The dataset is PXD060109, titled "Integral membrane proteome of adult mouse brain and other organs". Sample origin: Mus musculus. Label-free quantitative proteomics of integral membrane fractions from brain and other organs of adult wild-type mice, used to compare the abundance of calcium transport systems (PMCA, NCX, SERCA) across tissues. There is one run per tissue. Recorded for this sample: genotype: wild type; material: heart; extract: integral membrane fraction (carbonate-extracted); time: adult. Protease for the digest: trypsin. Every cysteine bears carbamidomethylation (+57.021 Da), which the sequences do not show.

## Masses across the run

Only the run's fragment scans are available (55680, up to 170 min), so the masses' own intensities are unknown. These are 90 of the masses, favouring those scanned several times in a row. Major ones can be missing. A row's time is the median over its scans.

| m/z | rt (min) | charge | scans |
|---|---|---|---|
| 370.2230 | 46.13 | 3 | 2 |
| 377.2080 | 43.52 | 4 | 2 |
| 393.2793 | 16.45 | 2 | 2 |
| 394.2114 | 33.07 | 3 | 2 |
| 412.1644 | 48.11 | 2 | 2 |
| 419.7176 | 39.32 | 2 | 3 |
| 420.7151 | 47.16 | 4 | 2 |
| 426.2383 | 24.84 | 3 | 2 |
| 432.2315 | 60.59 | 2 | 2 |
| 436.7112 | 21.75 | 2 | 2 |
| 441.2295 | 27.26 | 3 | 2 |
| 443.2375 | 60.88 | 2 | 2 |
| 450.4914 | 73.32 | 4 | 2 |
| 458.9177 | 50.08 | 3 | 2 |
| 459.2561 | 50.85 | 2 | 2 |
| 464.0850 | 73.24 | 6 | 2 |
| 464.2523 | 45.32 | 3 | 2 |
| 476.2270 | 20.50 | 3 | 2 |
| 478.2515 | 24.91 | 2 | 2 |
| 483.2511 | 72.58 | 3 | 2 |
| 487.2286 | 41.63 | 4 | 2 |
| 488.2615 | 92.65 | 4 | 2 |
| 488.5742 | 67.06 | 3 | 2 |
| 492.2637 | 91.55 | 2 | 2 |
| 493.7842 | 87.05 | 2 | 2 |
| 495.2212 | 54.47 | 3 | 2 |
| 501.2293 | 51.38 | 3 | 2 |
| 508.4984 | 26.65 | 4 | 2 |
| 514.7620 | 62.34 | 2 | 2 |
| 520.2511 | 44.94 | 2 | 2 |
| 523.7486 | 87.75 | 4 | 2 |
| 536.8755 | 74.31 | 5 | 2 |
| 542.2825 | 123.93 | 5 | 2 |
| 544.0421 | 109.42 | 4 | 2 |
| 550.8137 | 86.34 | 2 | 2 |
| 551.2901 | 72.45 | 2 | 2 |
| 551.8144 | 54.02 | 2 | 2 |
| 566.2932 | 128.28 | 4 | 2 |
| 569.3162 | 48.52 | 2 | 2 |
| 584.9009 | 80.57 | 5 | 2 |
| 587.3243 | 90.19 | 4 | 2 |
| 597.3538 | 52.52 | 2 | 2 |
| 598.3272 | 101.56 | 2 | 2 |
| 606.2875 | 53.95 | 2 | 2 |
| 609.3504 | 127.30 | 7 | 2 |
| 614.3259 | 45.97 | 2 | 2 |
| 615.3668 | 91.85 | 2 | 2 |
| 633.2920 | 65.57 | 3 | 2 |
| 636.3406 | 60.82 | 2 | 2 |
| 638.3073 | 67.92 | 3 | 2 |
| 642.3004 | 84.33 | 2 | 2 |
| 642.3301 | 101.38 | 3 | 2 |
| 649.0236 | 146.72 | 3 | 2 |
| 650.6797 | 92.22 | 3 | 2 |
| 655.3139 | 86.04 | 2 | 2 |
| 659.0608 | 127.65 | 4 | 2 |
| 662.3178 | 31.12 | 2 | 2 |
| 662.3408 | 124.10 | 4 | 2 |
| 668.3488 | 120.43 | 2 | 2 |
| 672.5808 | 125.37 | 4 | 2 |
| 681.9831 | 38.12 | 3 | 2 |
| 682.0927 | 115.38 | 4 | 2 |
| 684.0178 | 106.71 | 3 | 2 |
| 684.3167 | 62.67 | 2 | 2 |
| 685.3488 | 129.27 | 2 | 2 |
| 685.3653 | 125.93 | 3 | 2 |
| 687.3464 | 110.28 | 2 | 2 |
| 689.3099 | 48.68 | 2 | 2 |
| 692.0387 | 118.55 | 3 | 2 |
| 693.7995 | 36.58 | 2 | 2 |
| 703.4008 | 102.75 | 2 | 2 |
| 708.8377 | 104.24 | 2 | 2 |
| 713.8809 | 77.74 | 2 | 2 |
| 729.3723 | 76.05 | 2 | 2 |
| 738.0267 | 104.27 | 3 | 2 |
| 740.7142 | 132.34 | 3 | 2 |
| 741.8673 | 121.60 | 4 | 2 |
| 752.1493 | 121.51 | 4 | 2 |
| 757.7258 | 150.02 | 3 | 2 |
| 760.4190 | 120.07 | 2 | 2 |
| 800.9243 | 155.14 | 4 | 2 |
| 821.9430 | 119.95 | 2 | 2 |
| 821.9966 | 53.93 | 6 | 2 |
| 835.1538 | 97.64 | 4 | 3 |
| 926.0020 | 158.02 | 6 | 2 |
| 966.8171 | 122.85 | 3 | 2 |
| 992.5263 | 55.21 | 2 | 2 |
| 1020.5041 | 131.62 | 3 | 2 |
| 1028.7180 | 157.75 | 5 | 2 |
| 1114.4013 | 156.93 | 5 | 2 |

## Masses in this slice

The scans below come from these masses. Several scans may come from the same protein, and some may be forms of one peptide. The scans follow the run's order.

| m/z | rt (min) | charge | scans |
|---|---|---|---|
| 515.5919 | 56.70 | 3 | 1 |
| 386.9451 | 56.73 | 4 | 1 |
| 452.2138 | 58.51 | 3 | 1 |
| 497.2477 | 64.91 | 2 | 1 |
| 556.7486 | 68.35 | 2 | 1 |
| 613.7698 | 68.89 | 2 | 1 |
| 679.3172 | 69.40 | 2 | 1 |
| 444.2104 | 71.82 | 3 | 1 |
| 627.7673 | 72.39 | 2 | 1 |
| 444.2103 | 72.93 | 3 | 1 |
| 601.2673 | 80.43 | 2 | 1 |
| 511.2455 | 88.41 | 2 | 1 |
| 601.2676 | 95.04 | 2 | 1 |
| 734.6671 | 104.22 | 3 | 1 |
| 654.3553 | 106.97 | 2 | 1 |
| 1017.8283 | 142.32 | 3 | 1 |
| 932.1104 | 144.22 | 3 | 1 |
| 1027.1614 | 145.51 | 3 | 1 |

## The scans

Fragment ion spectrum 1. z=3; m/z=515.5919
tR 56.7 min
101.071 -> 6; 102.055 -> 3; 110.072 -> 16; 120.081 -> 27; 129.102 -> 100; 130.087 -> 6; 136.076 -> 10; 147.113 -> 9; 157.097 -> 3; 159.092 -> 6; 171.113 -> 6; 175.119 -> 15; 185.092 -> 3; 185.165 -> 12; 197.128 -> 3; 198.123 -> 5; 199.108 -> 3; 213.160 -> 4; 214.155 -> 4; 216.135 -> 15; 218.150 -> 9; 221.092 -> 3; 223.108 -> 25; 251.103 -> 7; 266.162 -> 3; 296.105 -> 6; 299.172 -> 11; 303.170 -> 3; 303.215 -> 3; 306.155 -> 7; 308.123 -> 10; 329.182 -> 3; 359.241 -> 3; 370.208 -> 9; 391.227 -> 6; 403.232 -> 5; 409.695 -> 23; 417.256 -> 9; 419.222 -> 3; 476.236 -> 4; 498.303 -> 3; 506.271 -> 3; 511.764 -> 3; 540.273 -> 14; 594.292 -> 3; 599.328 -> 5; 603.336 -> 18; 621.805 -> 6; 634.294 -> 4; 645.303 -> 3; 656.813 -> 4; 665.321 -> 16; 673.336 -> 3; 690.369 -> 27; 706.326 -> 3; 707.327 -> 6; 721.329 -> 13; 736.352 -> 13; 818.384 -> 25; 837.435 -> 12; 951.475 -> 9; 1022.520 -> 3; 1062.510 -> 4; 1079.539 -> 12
ID: SKSYGANFSWNKR (0.99)
From: NADH dehydrogenase [ubiquinone] iron-sulfur protein 4, mitochondrial (Ndufs4, Q9CXZ1)
Ion assignments:
690.37	y5
120.08	imm F
603.34	y4
665.32	y11^2+
216.14	b2
175.12	y1
540.27	y9^2+
1079.54	y9
837.44	y6
136.08	imm Y
308.12	internal-SYG
951.48	y7
417.26	y3
159.09	imm W
621.81	y10^2+
198.12	b2-H2O
1062.51	y9-NH3
656.81	y11-NH3^2+
303.17	b3
419.22	y6^2+
199.11	b2-NH3
1022.52	y8
303.22	y2
511.76	y8^2+
594.29	b6
673.34	y5-NH3
Probable second peptide in the scan: VLPSCDLAR, charge 2, m/z 515.77; its peaks: b2 213.16, y3 359.24, y5 634.29, y6 721.33, y7 818.38

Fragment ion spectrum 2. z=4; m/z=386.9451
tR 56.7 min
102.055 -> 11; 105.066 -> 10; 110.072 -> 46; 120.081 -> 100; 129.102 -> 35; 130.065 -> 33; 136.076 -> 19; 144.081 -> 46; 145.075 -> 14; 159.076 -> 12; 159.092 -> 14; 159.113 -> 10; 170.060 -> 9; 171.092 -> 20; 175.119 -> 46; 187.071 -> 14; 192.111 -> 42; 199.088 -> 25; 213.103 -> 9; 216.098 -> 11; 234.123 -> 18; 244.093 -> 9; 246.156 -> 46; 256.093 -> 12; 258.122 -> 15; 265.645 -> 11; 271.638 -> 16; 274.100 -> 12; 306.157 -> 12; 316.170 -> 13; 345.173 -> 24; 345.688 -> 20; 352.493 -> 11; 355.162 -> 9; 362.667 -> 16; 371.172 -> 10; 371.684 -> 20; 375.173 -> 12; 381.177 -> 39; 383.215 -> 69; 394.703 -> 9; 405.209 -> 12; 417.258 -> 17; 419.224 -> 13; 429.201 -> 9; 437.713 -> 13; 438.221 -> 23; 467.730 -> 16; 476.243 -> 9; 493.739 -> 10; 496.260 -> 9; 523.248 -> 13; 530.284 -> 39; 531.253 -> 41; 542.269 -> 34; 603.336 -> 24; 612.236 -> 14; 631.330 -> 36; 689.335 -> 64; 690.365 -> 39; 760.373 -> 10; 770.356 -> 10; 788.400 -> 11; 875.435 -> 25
Same neutral mass as scan 1, in a different charge state and at about the same time. Recurring here: scan 1's y1, y3, y4, y5 and y6^2+.
ID: SKSYGANFSWNKR (0.99)
From: NADH dehydrogenase [ubiquinone] iron-sulfur protein 4, mitochondrial (Ndufs4, Q9CXZ1)
Ion assignments:
120.08	imm F
175.12	y1
690.37	y5
603.34	y4
345.69	y5^2+
136.08	imm Y
417.26	y3
467.73	y7-NH3^2+
159.09	imm W
419.22	y6^2+
523.25	b5
476.24	y7^2+

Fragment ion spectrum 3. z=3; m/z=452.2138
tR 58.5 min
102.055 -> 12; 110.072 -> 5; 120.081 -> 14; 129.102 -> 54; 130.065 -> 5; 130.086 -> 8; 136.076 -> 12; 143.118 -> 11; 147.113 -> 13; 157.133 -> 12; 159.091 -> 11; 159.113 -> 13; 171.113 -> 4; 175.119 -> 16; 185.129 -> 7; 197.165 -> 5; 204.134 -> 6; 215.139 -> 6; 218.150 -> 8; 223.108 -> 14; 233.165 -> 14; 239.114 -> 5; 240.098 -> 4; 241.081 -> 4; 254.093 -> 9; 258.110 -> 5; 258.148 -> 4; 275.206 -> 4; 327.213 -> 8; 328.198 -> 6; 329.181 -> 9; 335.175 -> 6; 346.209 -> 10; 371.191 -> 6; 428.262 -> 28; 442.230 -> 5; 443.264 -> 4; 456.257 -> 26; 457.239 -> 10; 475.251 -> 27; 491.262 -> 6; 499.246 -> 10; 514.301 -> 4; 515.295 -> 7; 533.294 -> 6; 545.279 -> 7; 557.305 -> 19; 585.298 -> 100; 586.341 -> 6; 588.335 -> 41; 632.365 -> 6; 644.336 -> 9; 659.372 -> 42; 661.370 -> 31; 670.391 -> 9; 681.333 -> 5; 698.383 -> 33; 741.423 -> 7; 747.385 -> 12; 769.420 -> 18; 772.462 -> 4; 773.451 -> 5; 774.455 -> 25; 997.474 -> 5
ID: NGWSYDVEEKK (0.90)
From: NADH dehydrogenase [ubiquinone] iron-sulfur protein 4, mitochondrial (Ndufs4, Q9CXZ1)
Ion assignments:
129.10	y1-H2O
147.11	y1
102.06	imm E
747.39	y6
136.08	imm Y
159.09	imm W
499.25	y8^2+
130.09	y1-NH3
533.29	y4
632.37	y5
997.47	y8
275.21	y2
258.15	y4-H2O^2+
Probable second peptide in the scan: RVAEELALEQAK, charge 3, m/z 452.92; its peaks: y2 218.15, b3 327.21, y3 346.21, b4 456.26, y4 475.25, b5 585.30, y5 588.34, y6 659.37, b6 698.38, b7 769.42

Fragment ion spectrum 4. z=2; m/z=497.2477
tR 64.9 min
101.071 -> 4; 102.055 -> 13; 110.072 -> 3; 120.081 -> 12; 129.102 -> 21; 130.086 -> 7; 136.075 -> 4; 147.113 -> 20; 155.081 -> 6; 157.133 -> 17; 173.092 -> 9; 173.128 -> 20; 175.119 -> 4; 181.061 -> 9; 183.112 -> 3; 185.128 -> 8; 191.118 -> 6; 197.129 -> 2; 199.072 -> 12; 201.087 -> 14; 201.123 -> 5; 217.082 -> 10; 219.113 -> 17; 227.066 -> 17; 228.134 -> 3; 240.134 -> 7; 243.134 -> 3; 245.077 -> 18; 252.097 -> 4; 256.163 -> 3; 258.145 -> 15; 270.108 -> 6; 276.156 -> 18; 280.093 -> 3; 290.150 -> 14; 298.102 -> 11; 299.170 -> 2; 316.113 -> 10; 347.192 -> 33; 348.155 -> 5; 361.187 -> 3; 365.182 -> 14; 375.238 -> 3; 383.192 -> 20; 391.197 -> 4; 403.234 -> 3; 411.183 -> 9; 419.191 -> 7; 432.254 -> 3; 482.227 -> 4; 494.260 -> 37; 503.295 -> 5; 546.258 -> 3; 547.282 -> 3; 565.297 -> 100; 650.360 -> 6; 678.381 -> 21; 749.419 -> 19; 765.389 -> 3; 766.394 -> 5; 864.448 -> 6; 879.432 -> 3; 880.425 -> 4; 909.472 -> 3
ID: EDAIAFAEK (0.99)
From: NADH dehydrogenase [ubiquinone] iron-sulfur protein 4, mitochondrial (Ndufs4, Q9CXZ1)
Ion assignments:
565.30	y5
494.26	y4
347.19	y3
129.10	y1-H2O
678.38	y6
147.11	y1
749.42	y7
276.16	y2
245.08	b2
157.13	internal-AI-CO
227.07	b2-H2O
219.11	internal-AF
258.15	y2-H2O
290.15	internal-AFA
201.09	internal-AE
102.06	a1
120.08	imm F
298.10	b3-H2O
316.11	b3
217.08	a2
411.18	b4-H2O
173.09	internal-AE-CO
185.13	internal-AI
419.19	internal-AFAE
130.09	y1-NH3
191.12	internal-AF-CO
864.45	y8
348.16	internal-FAE
482.23	b5-H2O
547.28	y5-H2O
403.23	internal-AIAF
256.16	internal-AIA

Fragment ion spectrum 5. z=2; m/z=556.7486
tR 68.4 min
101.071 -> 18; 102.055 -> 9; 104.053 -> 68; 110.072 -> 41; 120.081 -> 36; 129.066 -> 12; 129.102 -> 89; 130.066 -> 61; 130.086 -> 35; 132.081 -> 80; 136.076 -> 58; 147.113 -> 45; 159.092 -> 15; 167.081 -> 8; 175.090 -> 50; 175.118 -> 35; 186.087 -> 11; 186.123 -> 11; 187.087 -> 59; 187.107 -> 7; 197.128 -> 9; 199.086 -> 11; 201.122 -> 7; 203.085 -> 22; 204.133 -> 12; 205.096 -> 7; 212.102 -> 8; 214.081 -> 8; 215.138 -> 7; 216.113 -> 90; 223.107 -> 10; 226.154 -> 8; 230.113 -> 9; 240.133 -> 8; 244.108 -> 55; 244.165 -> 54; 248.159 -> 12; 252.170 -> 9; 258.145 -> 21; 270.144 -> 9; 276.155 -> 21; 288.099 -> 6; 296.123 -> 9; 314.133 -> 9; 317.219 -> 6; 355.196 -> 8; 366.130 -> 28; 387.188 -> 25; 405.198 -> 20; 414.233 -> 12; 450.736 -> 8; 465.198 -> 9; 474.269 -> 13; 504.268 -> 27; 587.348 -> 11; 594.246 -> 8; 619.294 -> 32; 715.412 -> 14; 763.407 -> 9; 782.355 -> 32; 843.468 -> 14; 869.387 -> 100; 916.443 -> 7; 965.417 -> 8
ID: GWSYDVEEK (0.99)
From: NADH dehydrogenase [ubiquinone] iron-sulfur protein 4, mitochondrial (Ndufs4, Q9CXZ1)
Ion assignments:
869.39	y7
216.11	a2
129.10	y1-H2O
136.08	imm Y
244.11	b2
147.11	y1
130.09	y1-NH3
619.29	y5
782.36	y6
366.13	internal-SYD
504.27	y4
387.19	y3-H2O
276.16	y2
258.15	y2-H2O
405.20	y3
159.09	imm W
102.06	imm E
465.20	internal-SYDV

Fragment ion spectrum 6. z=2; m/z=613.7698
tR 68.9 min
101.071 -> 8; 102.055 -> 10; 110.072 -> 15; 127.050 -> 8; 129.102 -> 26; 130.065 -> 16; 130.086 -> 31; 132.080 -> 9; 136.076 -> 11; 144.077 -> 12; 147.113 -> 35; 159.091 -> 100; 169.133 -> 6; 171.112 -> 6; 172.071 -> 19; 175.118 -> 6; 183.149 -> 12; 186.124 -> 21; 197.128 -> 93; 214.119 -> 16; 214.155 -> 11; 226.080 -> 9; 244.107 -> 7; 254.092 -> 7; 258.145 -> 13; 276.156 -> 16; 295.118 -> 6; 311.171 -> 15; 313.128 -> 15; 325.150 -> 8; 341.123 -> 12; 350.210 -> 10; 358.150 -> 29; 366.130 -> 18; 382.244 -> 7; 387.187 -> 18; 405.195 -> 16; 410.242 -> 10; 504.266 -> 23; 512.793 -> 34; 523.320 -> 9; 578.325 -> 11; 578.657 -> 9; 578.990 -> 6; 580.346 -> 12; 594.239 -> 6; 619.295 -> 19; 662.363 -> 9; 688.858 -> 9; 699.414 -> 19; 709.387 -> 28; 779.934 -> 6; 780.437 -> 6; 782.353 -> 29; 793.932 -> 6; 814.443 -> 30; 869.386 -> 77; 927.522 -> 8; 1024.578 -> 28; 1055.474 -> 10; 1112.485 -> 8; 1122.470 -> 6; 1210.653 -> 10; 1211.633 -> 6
Relative to scan 5, this peptide measures about 114.04 Da heavier. Shared peaks include scan 5's y1, y2, y3, y4, y5, y6 and y7. Moved by the same mass: that scan's b2 to 358.15 (b3 here).
ID: NGWSYDVEEK (0.99)
From: NADH dehydrogenase [ubiquinone] iron-sulfur protein 4, mitochondrial (Ndufs4, Q9CXZ1)
Ion assignments:
159.09	imm W
869.39	y7
147.11	y1
130.09	y1-NH3
358.15	b3
782.35	y6
129.10	y1-H2O
504.27	y4
619.30	y5
172.07	b2
387.19	y3-H2O
366.13	internal-SYD
276.16	y2
405.20	y3
258.15	y2-H2O
341.12	b3-NH3
144.08	a2
136.08	imm Y
102.06	imm E
1055.47	y8
1112.49	y9
244.11	internal-GW

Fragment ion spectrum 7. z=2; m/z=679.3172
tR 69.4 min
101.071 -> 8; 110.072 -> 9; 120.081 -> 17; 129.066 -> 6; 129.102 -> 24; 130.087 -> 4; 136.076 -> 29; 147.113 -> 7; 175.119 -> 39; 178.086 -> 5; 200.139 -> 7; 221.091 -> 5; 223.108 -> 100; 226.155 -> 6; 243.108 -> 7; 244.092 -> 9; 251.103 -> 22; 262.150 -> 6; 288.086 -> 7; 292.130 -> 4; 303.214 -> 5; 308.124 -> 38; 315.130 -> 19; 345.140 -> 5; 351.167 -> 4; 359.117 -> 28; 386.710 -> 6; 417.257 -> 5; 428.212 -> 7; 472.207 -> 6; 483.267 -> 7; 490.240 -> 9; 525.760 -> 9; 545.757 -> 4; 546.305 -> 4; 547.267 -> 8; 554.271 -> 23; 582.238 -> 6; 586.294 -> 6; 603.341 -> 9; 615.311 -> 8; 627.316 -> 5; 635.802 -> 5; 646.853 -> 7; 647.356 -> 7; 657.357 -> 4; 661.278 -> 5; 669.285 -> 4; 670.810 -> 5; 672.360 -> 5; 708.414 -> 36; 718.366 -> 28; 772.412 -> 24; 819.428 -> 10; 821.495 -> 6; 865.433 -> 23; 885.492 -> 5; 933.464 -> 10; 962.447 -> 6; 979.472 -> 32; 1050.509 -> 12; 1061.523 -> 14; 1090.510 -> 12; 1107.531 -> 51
Against scan 2, this peptide measures about 187.13 Da lighter. Recurring here: that scan's y1, y3 and y4.
ID: SYGANFS[+27.9949]WNKR (0.90)
From: NADH dehydrogenase [ubiquinone] iron-sulfur protein 4, mitochondrial (Ndufs4, Q9CXZ1)
Ion assignments:
223.11	a2
1107.53	y9
175.12	y1
308.12	b3
979.47	y7
136.08	imm Y
718.37	y5
865.43	y6
554.27	y9^2+
251.10	b2
120.08	imm F
1090.51	y9-NH3
1050.51	y8
603.34	y4
490.24	y7^2+
525.76	y8^2+
101.07	internal-GA-CO
243.11	internal-GAN
129.07	internal-GA
962.45	y7-NH3
417.26	y3
635.80	y10^2+
221.09	internal-YG
670.81	precursor-NH3^2+
303.21	y2
292.13	internal-YGA
545.76	y9-NH3^2+

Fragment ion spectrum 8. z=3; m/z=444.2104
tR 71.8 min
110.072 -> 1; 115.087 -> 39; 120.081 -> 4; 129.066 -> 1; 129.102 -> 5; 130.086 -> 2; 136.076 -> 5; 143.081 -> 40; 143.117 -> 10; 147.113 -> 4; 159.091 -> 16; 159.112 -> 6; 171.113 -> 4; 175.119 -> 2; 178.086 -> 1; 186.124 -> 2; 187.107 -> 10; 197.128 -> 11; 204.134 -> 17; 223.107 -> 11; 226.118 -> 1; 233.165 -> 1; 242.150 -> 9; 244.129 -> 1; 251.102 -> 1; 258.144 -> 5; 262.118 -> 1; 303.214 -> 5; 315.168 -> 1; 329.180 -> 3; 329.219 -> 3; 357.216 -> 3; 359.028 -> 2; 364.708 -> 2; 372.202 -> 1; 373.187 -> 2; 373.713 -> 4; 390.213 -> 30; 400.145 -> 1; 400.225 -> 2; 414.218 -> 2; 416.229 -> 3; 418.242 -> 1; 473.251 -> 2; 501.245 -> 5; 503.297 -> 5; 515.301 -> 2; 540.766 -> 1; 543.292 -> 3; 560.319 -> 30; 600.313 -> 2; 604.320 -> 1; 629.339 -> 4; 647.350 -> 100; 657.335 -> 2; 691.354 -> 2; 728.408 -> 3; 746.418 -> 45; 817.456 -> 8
Compared with scan 7, the neutral mass is about 27.01 Da lighter. Shared peaks include that scan's b2, y1 and y2. Shifted by that mass, divided by the ion's charge: that scan's y5 to 691.35, y9^2+ to 540.77.
ID: SYGANFSWN[+0.9840]KR (0.70)
From: NADH dehydrogenase [ubiquinone] iron-sulfur protein 4, mitochondrial (Ndufs4, Q9CXZ1), if the peptide is right
Ion assignments:
159.09	imm W
223.11	a2
303.21	y2
136.08	imm Y
120.08	imm F
175.12	y1
691.35	y5
604.32	y4
418.24	y3
540.77	y9^2+
251.10	b2

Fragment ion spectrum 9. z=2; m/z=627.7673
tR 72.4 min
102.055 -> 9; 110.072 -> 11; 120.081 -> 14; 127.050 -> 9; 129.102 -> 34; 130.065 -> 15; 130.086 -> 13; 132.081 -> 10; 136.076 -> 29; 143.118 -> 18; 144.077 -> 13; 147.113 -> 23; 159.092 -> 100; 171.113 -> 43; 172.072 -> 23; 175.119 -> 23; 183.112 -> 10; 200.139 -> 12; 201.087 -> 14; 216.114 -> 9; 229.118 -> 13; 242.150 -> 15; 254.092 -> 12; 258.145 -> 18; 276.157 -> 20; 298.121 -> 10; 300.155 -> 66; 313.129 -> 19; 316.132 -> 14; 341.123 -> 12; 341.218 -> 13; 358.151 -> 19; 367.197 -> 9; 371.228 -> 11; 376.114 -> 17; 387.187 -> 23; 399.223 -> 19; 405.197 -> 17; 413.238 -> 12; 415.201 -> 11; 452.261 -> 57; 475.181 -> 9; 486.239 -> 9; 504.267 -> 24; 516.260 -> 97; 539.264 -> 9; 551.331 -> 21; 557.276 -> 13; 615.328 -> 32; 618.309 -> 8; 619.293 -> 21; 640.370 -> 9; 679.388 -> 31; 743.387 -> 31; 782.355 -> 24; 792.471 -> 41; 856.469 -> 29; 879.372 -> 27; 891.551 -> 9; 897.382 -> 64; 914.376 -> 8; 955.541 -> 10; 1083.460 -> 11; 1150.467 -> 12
Relative to scan 6, the neutral mass is about 27.99 Da heavier. The peaks in common include scan 6's b2, b3, y1, y2, y3, y4, y5 and y6. Shifted by that mass: that scan's y7 to 897.38, y8 to 1083.46.
ID: NGWS[+27.9949]YDVEEK (0.90)
From: NADH dehydrogenase [ubiquinone] iron-sulfur protein 4, mitochondrial (Ndufs4, Q9CXZ1)
Ion assignments:
159.09	imm W
897.38	y7
129.10	y1-H2O
136.08	imm Y
879.37	y7-H2O
504.27	y4
782.36	y6
147.11	y1
387.19	y3-H2O
172.07	b2
619.29	y5
276.16	y2
358.15	b3
258.15	y2-H2O
405.20	y3
130.09	y1-NH3
144.08	a2
341.12	b3-NH3
1083.46	y8
102.06	imm E

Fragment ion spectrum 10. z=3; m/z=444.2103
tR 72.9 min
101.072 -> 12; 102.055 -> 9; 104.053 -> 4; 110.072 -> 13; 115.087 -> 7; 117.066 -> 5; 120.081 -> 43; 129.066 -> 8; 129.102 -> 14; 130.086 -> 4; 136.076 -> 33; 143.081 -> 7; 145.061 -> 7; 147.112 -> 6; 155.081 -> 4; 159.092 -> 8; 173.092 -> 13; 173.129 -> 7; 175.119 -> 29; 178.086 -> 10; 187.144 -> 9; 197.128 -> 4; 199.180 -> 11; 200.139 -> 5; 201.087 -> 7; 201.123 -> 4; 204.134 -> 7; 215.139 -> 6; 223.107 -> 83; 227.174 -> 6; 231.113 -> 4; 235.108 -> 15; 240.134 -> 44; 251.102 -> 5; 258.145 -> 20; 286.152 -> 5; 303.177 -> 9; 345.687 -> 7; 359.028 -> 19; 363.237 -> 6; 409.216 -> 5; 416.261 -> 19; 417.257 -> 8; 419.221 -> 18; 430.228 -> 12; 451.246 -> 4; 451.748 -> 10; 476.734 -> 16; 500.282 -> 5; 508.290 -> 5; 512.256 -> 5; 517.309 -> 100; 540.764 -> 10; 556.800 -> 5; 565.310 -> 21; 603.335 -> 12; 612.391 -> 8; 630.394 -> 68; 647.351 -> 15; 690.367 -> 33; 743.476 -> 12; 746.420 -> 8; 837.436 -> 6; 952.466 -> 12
Compared with scan 7, this peptide measures about 27.01 Da lighter. Recurring here: that scan's b2, y1, y3 and y4. Moved by the same mass, divided by the ion's charge: that scan's y7 to 952.47, y7^2+ to 476.73, y8^2+ to 512.26, y9^2+ to 540.76.
ID: SYGAN[+0.9840]FSWNKR (0.99)
From: NADH dehydrogenase [ubiquinone] iron-sulfur protein 4, mitochondrial (Ndufs4, Q9CXZ1)
Ion assignments:
223.11	a2
120.08	imm F
136.08	imm Y
690.37	y5
175.12	y1
419.22	y6^2+
476.73	y7^2+
952.47	y7
603.34	y4
540.76	y9^2+
159.09	imm W
417.26	y3
345.69	y5^2+
837.44	y6
512.26	y8^2+
251.10	b2

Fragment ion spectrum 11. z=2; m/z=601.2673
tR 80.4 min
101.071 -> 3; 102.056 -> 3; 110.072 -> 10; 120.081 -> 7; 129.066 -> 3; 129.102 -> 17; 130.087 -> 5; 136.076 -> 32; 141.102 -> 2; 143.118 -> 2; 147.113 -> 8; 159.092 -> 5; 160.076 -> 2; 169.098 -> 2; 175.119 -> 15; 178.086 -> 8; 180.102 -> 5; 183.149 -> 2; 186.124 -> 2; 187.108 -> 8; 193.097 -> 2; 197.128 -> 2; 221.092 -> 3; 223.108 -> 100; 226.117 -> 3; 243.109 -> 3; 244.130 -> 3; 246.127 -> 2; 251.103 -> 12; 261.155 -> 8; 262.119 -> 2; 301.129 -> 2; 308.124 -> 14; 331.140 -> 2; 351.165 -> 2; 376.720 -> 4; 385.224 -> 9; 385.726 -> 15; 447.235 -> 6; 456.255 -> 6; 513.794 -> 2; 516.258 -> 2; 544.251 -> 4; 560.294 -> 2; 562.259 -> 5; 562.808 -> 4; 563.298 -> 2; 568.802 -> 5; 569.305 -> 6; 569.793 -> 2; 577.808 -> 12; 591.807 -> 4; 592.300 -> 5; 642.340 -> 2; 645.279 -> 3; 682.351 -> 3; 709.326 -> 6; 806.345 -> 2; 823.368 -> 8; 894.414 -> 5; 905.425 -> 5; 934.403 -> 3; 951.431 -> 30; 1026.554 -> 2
Compared with scan 7, the neutral mass is about 156.10 Da lighter. Recurring here: that scan's b2 and b3. Shifted by that mass: scan 7's y2 to 147.11 (y1 here), y3 to 261.16 (y2 here), y4 to 447.24 (y3 here), y5 to 562.26 (y4 here), y6 to 709.33 (y5 here).
ID: SYGANFS[+27.9949]WNK (0.90)
From: NADH dehydrogenase [ubiquinone] iron-sulfur protein 4, mitochondrial (Ndufs4, Q9CXZ1)
Ion assignments:
223.11	a2
136.08	imm Y
951.43	y8
129.10	y1-H2O
308.12	b3
251.10	b2
147.11	y1
261.16	y2
823.37	y6
120.08	imm F
447.24	y3
709.33	y5
562.26	y4
894.41	y7
159.09	imm W
130.09	y1-NH3
544.25	y4-H2O
221.09	internal-YG
129.07	internal-GA
101.07	internal-GA-CO
243.11	internal-GAN
934.40	y8-NH3
244.13	y2-NH3
193.10	internal-YG-CO
262.12	internal-NF
301.13	internal-WN
806.35	y6-NH3

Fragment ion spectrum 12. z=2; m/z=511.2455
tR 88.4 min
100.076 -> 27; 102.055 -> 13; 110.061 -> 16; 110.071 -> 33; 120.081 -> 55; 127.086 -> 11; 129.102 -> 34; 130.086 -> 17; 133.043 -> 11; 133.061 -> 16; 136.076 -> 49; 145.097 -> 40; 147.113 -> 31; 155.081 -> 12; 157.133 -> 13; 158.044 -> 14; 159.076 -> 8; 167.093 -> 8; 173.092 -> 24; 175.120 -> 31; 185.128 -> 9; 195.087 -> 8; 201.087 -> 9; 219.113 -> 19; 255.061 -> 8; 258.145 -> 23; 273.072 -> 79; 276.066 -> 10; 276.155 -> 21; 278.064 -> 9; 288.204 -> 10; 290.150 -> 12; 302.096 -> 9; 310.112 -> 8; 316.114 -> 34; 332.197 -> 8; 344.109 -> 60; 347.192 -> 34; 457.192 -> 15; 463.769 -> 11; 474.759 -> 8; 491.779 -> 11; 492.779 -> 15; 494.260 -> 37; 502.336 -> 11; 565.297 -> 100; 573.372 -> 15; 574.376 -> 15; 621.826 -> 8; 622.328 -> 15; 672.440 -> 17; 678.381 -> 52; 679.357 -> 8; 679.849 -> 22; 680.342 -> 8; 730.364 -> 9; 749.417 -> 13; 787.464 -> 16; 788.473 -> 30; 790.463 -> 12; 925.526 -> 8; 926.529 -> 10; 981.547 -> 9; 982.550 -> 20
Relative to scan 4, the neutral mass is about 28.00 Da heavier. The peaks in common include scan 4's y1, y2, y3, y4, y5, y6 and y7. Shifted by that mass: that scan's b2 to 273.07, b3 to 344.11.
ID: [+27.9949]-EDAIAFAEK (0.90)
From: NADH dehydrogenase [ubiquinone] iron-sulfur protein 4, mitochondrial (Ndufs4, Q9CXZ1)
Ion assignments:
565.30	y5
273.07	b2
344.11	b3
120.08	imm F
678.38	y6
494.26	y4
129.10	y1-H2O
316.11	a3
347.19	y3
147.11	y1
173.09	internal-AE-CO
258.15	y2-H2O
276.16	y2
219.11	internal-AF
130.09	y1-NH3
457.19	b4
158.04	b1
749.42	y7
157.13	internal-AI-CO
102.06	imm E
290.15	internal-AFA
185.13	internal-AI
201.09	internal-AE
255.06	b2-H2O
332.20	internal-IAF

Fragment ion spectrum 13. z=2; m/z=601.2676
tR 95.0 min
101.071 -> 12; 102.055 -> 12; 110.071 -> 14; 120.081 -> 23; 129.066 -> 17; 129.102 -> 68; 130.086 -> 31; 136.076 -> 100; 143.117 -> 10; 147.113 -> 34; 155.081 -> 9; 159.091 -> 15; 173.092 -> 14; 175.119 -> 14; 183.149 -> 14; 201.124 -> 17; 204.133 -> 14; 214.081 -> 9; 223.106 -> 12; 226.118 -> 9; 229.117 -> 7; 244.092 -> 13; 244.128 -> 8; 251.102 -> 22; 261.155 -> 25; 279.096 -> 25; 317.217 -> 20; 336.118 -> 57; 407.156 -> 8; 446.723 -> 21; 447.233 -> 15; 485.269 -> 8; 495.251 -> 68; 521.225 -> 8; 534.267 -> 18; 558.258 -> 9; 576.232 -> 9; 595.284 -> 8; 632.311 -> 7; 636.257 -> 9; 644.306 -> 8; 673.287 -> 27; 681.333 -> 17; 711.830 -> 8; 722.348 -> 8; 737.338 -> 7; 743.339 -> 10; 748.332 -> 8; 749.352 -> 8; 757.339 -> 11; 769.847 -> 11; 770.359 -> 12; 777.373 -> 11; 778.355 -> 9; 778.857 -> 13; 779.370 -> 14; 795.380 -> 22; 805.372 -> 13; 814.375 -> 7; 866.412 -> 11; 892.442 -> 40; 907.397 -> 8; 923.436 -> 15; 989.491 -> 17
Same precursor as scan 11, but 15 min later. A modification may sit on another residue here, which would move the fragments between the two sites. The peaks in common include scan 11's y1, y2 and y3.
ID: [+27.9949]-SYGANFSWNK (0.75) or S[+27.9949]YGANFSWNK (0.15)
From: NADH dehydrogenase [ubiquinone] iron-sulfur protein 4, mitochondrial (Ndufs4, Q9CXZ1)
Ion assignments (best match):
136.08	imm Y
129.10	y1-H2O
336.12	b3
147.11	y1
130.09	y1-NH3
279.10	b2
261.16	y2
120.08	imm F
795.38	y6
251.10	a2
534.27	y4
681.33	y5
129.07	internal-GA
159.09	imm W
447.23	y3
923.44	y8
101.07	internal-GA-CO
866.41	y7
777.37	y6-H2O
778.36	y6-NH3
244.13	y2-NH3
407.16	b4

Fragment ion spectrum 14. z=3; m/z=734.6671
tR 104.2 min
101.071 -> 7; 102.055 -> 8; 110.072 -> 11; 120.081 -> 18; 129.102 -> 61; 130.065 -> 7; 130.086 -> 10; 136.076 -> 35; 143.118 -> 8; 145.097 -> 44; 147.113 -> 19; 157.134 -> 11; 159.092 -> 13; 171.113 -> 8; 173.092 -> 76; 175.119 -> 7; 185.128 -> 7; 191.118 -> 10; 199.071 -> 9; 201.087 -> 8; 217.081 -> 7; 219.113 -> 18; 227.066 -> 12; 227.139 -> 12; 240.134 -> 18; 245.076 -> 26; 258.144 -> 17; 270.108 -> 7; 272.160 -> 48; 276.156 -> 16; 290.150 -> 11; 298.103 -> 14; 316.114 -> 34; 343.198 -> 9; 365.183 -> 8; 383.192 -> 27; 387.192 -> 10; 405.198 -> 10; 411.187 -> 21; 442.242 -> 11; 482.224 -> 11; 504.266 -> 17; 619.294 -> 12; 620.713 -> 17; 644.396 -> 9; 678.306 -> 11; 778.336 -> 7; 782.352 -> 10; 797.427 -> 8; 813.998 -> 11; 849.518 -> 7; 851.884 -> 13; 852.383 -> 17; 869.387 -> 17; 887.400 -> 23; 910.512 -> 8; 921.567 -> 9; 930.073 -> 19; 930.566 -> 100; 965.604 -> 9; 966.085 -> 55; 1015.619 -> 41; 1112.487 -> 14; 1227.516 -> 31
Against scan 6, the neutral mass is about 975.45 Da heavier. Shared peaks include scan 6's y1, y2, y3, y4, y5, y6, y7 and y9.
ID: EDAIAFAEKN[+0.9840]GWSYDVEEK (0.99)
From: NADH dehydrogenase [ubiquinone] iron-sulfur protein 4, mitochondrial (Ndufs4, Q9CXZ1)
Ion assignments:
129.10	y1-H2O
136.08	imm Y
316.11	b3
1227.52	y10
245.08	b2
887.40	y15^2+
411.19	b4-H2O
147.11	y1
120.08	imm F
869.39	y7
258.14	y2-H2O
852.38	y14^2+ 13C
504.27	y4
276.16	y2
1112.49	y9
298.10	b3-H2O
851.88	y14^2+
159.09	imm W
619.29	y5
227.07	b2-H2O
678.31	y11^2+
290.15	internal-AFA
482.22	b5-H2O
405.20	y3
782.35	y6
387.19	y3-H2O
130.09	y1-NH3
102.06	a1
217.08	a2

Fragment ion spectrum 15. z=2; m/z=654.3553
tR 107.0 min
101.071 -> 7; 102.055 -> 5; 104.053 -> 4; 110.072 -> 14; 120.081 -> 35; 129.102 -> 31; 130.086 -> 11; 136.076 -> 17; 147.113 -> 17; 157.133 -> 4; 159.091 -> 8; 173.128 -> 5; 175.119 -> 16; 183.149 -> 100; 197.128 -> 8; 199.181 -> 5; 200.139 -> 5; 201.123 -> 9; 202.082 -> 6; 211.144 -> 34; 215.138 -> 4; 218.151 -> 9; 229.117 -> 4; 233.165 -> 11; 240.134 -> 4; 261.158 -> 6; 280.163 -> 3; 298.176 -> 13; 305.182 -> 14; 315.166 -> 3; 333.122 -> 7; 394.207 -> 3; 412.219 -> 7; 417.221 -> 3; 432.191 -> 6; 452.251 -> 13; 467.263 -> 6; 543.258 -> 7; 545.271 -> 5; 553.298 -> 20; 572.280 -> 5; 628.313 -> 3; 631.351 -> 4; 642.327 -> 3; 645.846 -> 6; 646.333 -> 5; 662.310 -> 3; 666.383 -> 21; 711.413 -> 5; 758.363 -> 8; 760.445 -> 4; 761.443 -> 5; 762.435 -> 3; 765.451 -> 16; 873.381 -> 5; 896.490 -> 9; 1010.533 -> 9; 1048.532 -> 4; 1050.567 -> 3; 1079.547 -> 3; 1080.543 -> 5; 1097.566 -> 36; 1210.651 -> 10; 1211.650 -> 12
ID: PLSNMVLTFSAK (0.99)
From: NADH dehydrogenase [ubiquinone] iron-sulfur protein 4, mitochondrial (Ndufs4, Q9CXZ1)
Ion assignments:
183.15	a2
1097.57	y10
120.08	imm F
211.14	b2
129.10	y1-H2O
666.38	y6
553.30	y5
147.11	y1
765.45	y7
305.18	y3
452.25	y4
298.18	b3
1211.65	y11 13C
130.09	y1-NH3
1210.65	y11
201.12	y2-NH3
1010.53	y9
218.15	y2
896.49	y8
197.13	internal-LT-H2O
412.22	b4
333.12	internal-SNM
543.26	b5
432.19	internal-SNMV
202.08	internal-SN
645.85	precursor-NH3^2+
200.14	y2-H2O
1080.54	y10-NH3
215.14	internal-LT
104.05	imm M
1079.55	y10-H2O
642.33	b6
280.16	b3-H2O
315.17	internal-LSN
394.21	b4-H2O

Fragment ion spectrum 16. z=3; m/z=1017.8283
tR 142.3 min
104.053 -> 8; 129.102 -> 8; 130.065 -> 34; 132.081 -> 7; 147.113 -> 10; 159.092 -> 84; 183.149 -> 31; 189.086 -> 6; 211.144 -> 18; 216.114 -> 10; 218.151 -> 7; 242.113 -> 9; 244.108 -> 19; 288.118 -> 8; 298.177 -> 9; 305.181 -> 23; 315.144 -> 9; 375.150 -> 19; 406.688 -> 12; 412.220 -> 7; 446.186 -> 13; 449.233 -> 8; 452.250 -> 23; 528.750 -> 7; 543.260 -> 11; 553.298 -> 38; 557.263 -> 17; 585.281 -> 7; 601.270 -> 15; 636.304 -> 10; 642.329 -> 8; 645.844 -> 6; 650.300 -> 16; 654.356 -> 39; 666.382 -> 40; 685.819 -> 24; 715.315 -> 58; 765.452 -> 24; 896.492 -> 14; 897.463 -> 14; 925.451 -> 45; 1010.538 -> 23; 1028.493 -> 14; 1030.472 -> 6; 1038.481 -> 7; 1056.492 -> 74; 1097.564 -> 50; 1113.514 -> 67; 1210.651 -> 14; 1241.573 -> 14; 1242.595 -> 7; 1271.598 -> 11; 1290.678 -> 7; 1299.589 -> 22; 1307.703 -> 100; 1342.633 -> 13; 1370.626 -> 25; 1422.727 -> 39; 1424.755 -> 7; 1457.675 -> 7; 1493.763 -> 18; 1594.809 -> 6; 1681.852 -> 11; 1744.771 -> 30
Compared with scan 15, this peptide measures about 1743.77 Da heavier. The peaks in common include that scan's y4, y5, y6, y7, y8, y9, y10 and y11.
ID: ERWENPLMGWASTADPLSNMVLTFSAK (0.99)
From: NADH dehydrogenase [ubiquinone] iron-sulfur protein 4, mitochondrial (Ndufs4, Q9CXZ1)
Ion assignments:
1307.70	y12
159.09	imm W
1056.49	b8
1113.51	b9
715.32	b5
1097.56	y10
925.45	b7
666.38	y6
654.36	y12^2+
1422.73	y13
553.30	y5
183.15	internal-PL-CO
1744.77	b15
1370.63	b11
765.45	y7
685.82	b11^2+
452.25	y4
1010.54	y9
305.18	y3
1299.59	b10
244.11	internal-GW
375.15	internal-MGW
211.14	internal-PL
1493.76	y14
557.26	b9^2+
650.30	b10^2+
601.27	b4
1241.57	b22-NH3^2+
896.49	y8
897.46	a7
1210.65	y11
1028.49	a8
1342.63	a11
446.19	internal-MGWA
406.69	b6^2+
543.26	internal-PLSNM
1681.85	y16
1271.60	a10
147.11	y1
216.11	internal-GW-CO
298.18	internal-PLS
315.14	internal-GWA
288.12	internal-TAD
129.10	y1-H2O
642.33	internal-PLSNMV
104.05	imm M
412.22	internal-PLSN
218.15	y2
585.28	internal-PLMGW
1038.48	b8-H2O
528.75	b8^2+
1290.68	y12-NH3
645.84	y12-NH3^2+
189.09	internal-ST
1594.81	y15

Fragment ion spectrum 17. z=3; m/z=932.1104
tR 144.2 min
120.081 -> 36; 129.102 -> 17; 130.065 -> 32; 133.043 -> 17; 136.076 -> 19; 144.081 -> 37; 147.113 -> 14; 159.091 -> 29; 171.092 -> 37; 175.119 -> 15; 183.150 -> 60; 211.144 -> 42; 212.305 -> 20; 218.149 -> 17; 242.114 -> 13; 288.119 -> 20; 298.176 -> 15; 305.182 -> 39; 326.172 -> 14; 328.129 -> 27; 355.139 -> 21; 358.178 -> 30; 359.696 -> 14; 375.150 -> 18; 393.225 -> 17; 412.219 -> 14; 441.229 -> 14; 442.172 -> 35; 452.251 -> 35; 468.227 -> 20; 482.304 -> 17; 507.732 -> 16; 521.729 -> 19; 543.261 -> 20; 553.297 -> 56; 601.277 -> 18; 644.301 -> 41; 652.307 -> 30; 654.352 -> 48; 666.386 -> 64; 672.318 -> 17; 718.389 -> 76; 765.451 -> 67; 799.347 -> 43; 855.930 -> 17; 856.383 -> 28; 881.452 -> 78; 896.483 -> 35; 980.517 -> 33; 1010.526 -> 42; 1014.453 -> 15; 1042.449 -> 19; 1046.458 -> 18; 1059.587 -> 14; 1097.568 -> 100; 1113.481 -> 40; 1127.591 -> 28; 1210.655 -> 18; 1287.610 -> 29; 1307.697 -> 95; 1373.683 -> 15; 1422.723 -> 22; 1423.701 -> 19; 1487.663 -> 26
Against scan 16, the neutral mass is about 257.15 Da lighter. Recurring here: that scan's y7, y8, y9, y10, y11, y12, y12^2+ and y13. Shifted by that mass: that scan's b8 to 799.35 (b6 here), b10 to 1042.45 (b8 here), b11 to 1113.48 (b9 here).
ID: [+27.9949]-WENPLMGWASTADPLSNMVLTFSAK (0.60) or WENPLMGWAS[+27.9949]TADPLSNMVLTFSAK (0.05)
From: NADH dehydrogenase [ubiquinone] iron-sulfur protein 4, mitochondrial (Ndufs4, Q9CXZ1), if the peptide is right
Ion assignments (best match):
1097.57	y10
1307.70	y12
765.45	y7
666.39	y6
183.15	internal-PL-CO
553.30	y5
654.35	y12^2+
799.35	b6
211.14	internal-PL
1010.53	y9
1113.48	b9
305.18	y3
120.08	imm F
452.25	y4
896.48	y8
159.09	imm W
1422.72	y13
543.26	internal-PLSNM
288.12	internal-TAD
1042.45	b8
1210.66	y11
375.15	internal-MGW
218.15	y2
129.10	y1-H2O
298.18	internal-PLS
1014.45	a8
412.22	internal-PLSN
147.11	y1
326.17	internal-DPL

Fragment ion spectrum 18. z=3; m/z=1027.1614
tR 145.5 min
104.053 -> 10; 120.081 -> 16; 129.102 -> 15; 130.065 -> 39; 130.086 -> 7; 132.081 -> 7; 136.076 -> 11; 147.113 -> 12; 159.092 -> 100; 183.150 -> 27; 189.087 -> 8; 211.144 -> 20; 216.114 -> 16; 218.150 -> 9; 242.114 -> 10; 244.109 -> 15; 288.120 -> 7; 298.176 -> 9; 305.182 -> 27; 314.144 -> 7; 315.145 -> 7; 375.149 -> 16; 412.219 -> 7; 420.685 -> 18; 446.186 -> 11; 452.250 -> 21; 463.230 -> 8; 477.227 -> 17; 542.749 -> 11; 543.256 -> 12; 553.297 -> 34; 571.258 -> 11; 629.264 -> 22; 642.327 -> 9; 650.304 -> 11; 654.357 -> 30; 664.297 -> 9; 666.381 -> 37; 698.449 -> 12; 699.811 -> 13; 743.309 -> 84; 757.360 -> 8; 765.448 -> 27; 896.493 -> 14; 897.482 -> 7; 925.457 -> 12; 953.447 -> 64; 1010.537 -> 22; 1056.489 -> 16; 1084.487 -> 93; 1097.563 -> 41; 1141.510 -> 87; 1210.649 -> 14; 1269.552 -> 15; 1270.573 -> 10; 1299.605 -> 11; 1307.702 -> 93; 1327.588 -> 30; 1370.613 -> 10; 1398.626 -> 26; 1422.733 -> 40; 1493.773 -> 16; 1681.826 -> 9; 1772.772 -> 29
Compared with scan 16, this peptide measures about 28.00 Da heavier. The peaks in common include scan 16's y8, y9, y10, y11, y12, y12^2+, y13 and y14. Moved by the same mass, divided by the ion's charge: scan 16's b4 to 629.26, b5 to 743.31, b6^2+ to 420.69, b7 to 953.45, b8 to 1084.49.
ID: [+27.9949]-ERWENPLMGWASTADPLSNMVLTFSAK (0.75)
From: NADH dehydrogenase [ubiquinone] iron-sulfur protein 4, mitochondrial (Ndufs4, Q9CXZ1), if the peptide is right
Ion assignments:
159.09	imm W
1084.49	b8
1307.70	y12
1141.51	b9
743.31	b5
953.45	b7
1097.56	y10
1422.73	y13
666.38	y6
553.30	y5
1327.59	b10
654.36	y12^2+
1772.77	b15
183.15	internal-PL-CO
305.18	y3
765.45	y7
1398.63	b11
1010.54	y9
629.26	b4
452.25	y4
211.14	internal-PL
420.69	b6^2+
477.23	b7^2+
375.15	internal-MGW
1056.49	a8
216.11	internal-GW-CO
1493.77	y14
120.08	imm F
244.11	internal-GW
129.10	y1-H2O
896.49	y8
1210.65	y11
699.81	b11^2+
147.11	y1
543.26	internal-PLSNM
925.46	a7
446.19	internal-MGWA
542.75	b8^2+
571.26	b9^2+
104.05	imm M
664.30	b10^2+
298.18	internal-PLS
642.33	internal-PLSNMV
218.15	y2
189.09	internal-ST
130.09	y1-NH3
315.15	internal-GWA
288.12	internal-TAD
314.14	b2
412.22	internal-PLSN

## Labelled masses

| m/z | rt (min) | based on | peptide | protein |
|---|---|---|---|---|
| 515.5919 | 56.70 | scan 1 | SKSYGANFSWNKR | Ndufs4 |
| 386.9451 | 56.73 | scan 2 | SKSYGANFSWNKR | Ndufs4 |
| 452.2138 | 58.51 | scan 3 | NGWSYDVEEKK | Ndufs4 |
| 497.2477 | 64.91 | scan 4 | EDAIAFAEK | Ndufs4 |
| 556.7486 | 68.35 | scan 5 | GWSYDVEEK | Ndufs4 |
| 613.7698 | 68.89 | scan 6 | NGWSYDVEEK | Ndufs4 |
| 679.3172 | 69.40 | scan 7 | SYGANFS[+27.9949]WNKR | Ndufs4 |
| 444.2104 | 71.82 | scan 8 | SYGANFSWN[+0.9840]KR (uncertain) | Ndufs4, if the peptide is right |
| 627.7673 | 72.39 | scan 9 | NGWS[+27.9949]YDVEEK | Ndufs4 |
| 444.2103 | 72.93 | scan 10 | SYGAN[+0.9840]FSWNKR | Ndufs4 |
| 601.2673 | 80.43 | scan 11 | SYGANFS[+27.9949]WNK | Ndufs4 |
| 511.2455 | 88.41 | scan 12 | [+27.9949]-EDAIAFAEK | Ndufs4 |
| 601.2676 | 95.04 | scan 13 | [+27.9949]-SYGANFSWNK (site uncertain) | Ndufs4 |
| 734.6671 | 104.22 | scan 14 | EDAIAFAEKN[+0.9840]GWSYDVEEK | Ndufs4 |
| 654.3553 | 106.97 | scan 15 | PLSNMVLTFSAK | Ndufs4 |
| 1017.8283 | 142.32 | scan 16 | ERWENPLMGWASTADPLSNMVLTFSAK | Ndufs4 |
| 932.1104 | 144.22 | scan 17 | [+27.9949]-WENPLMGWASTADPLSNMVLTFSAK (uncertain) | Ndufs4, if the peptide is right |
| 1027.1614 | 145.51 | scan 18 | [+27.9949]-ERWENPLMGWASTADPLSNMVLTFSAK (uncertain) | Ndufs4, if the peptide is right |

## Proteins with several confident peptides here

- Scans 1, 2, 3, 4, 5, 6, 7, 9, 10, 11, 12, 13, 14, 15 and 16: 10 peptides of NADH dehydrogenase [ubiquinone] iron-sulfur protein 4, mitochondrial (Ndufs4, Q9CXZ1). These scans cover residues 105-151 and 157-169 of its 175 residues. Scans 8, 17 and 18 may belong here too.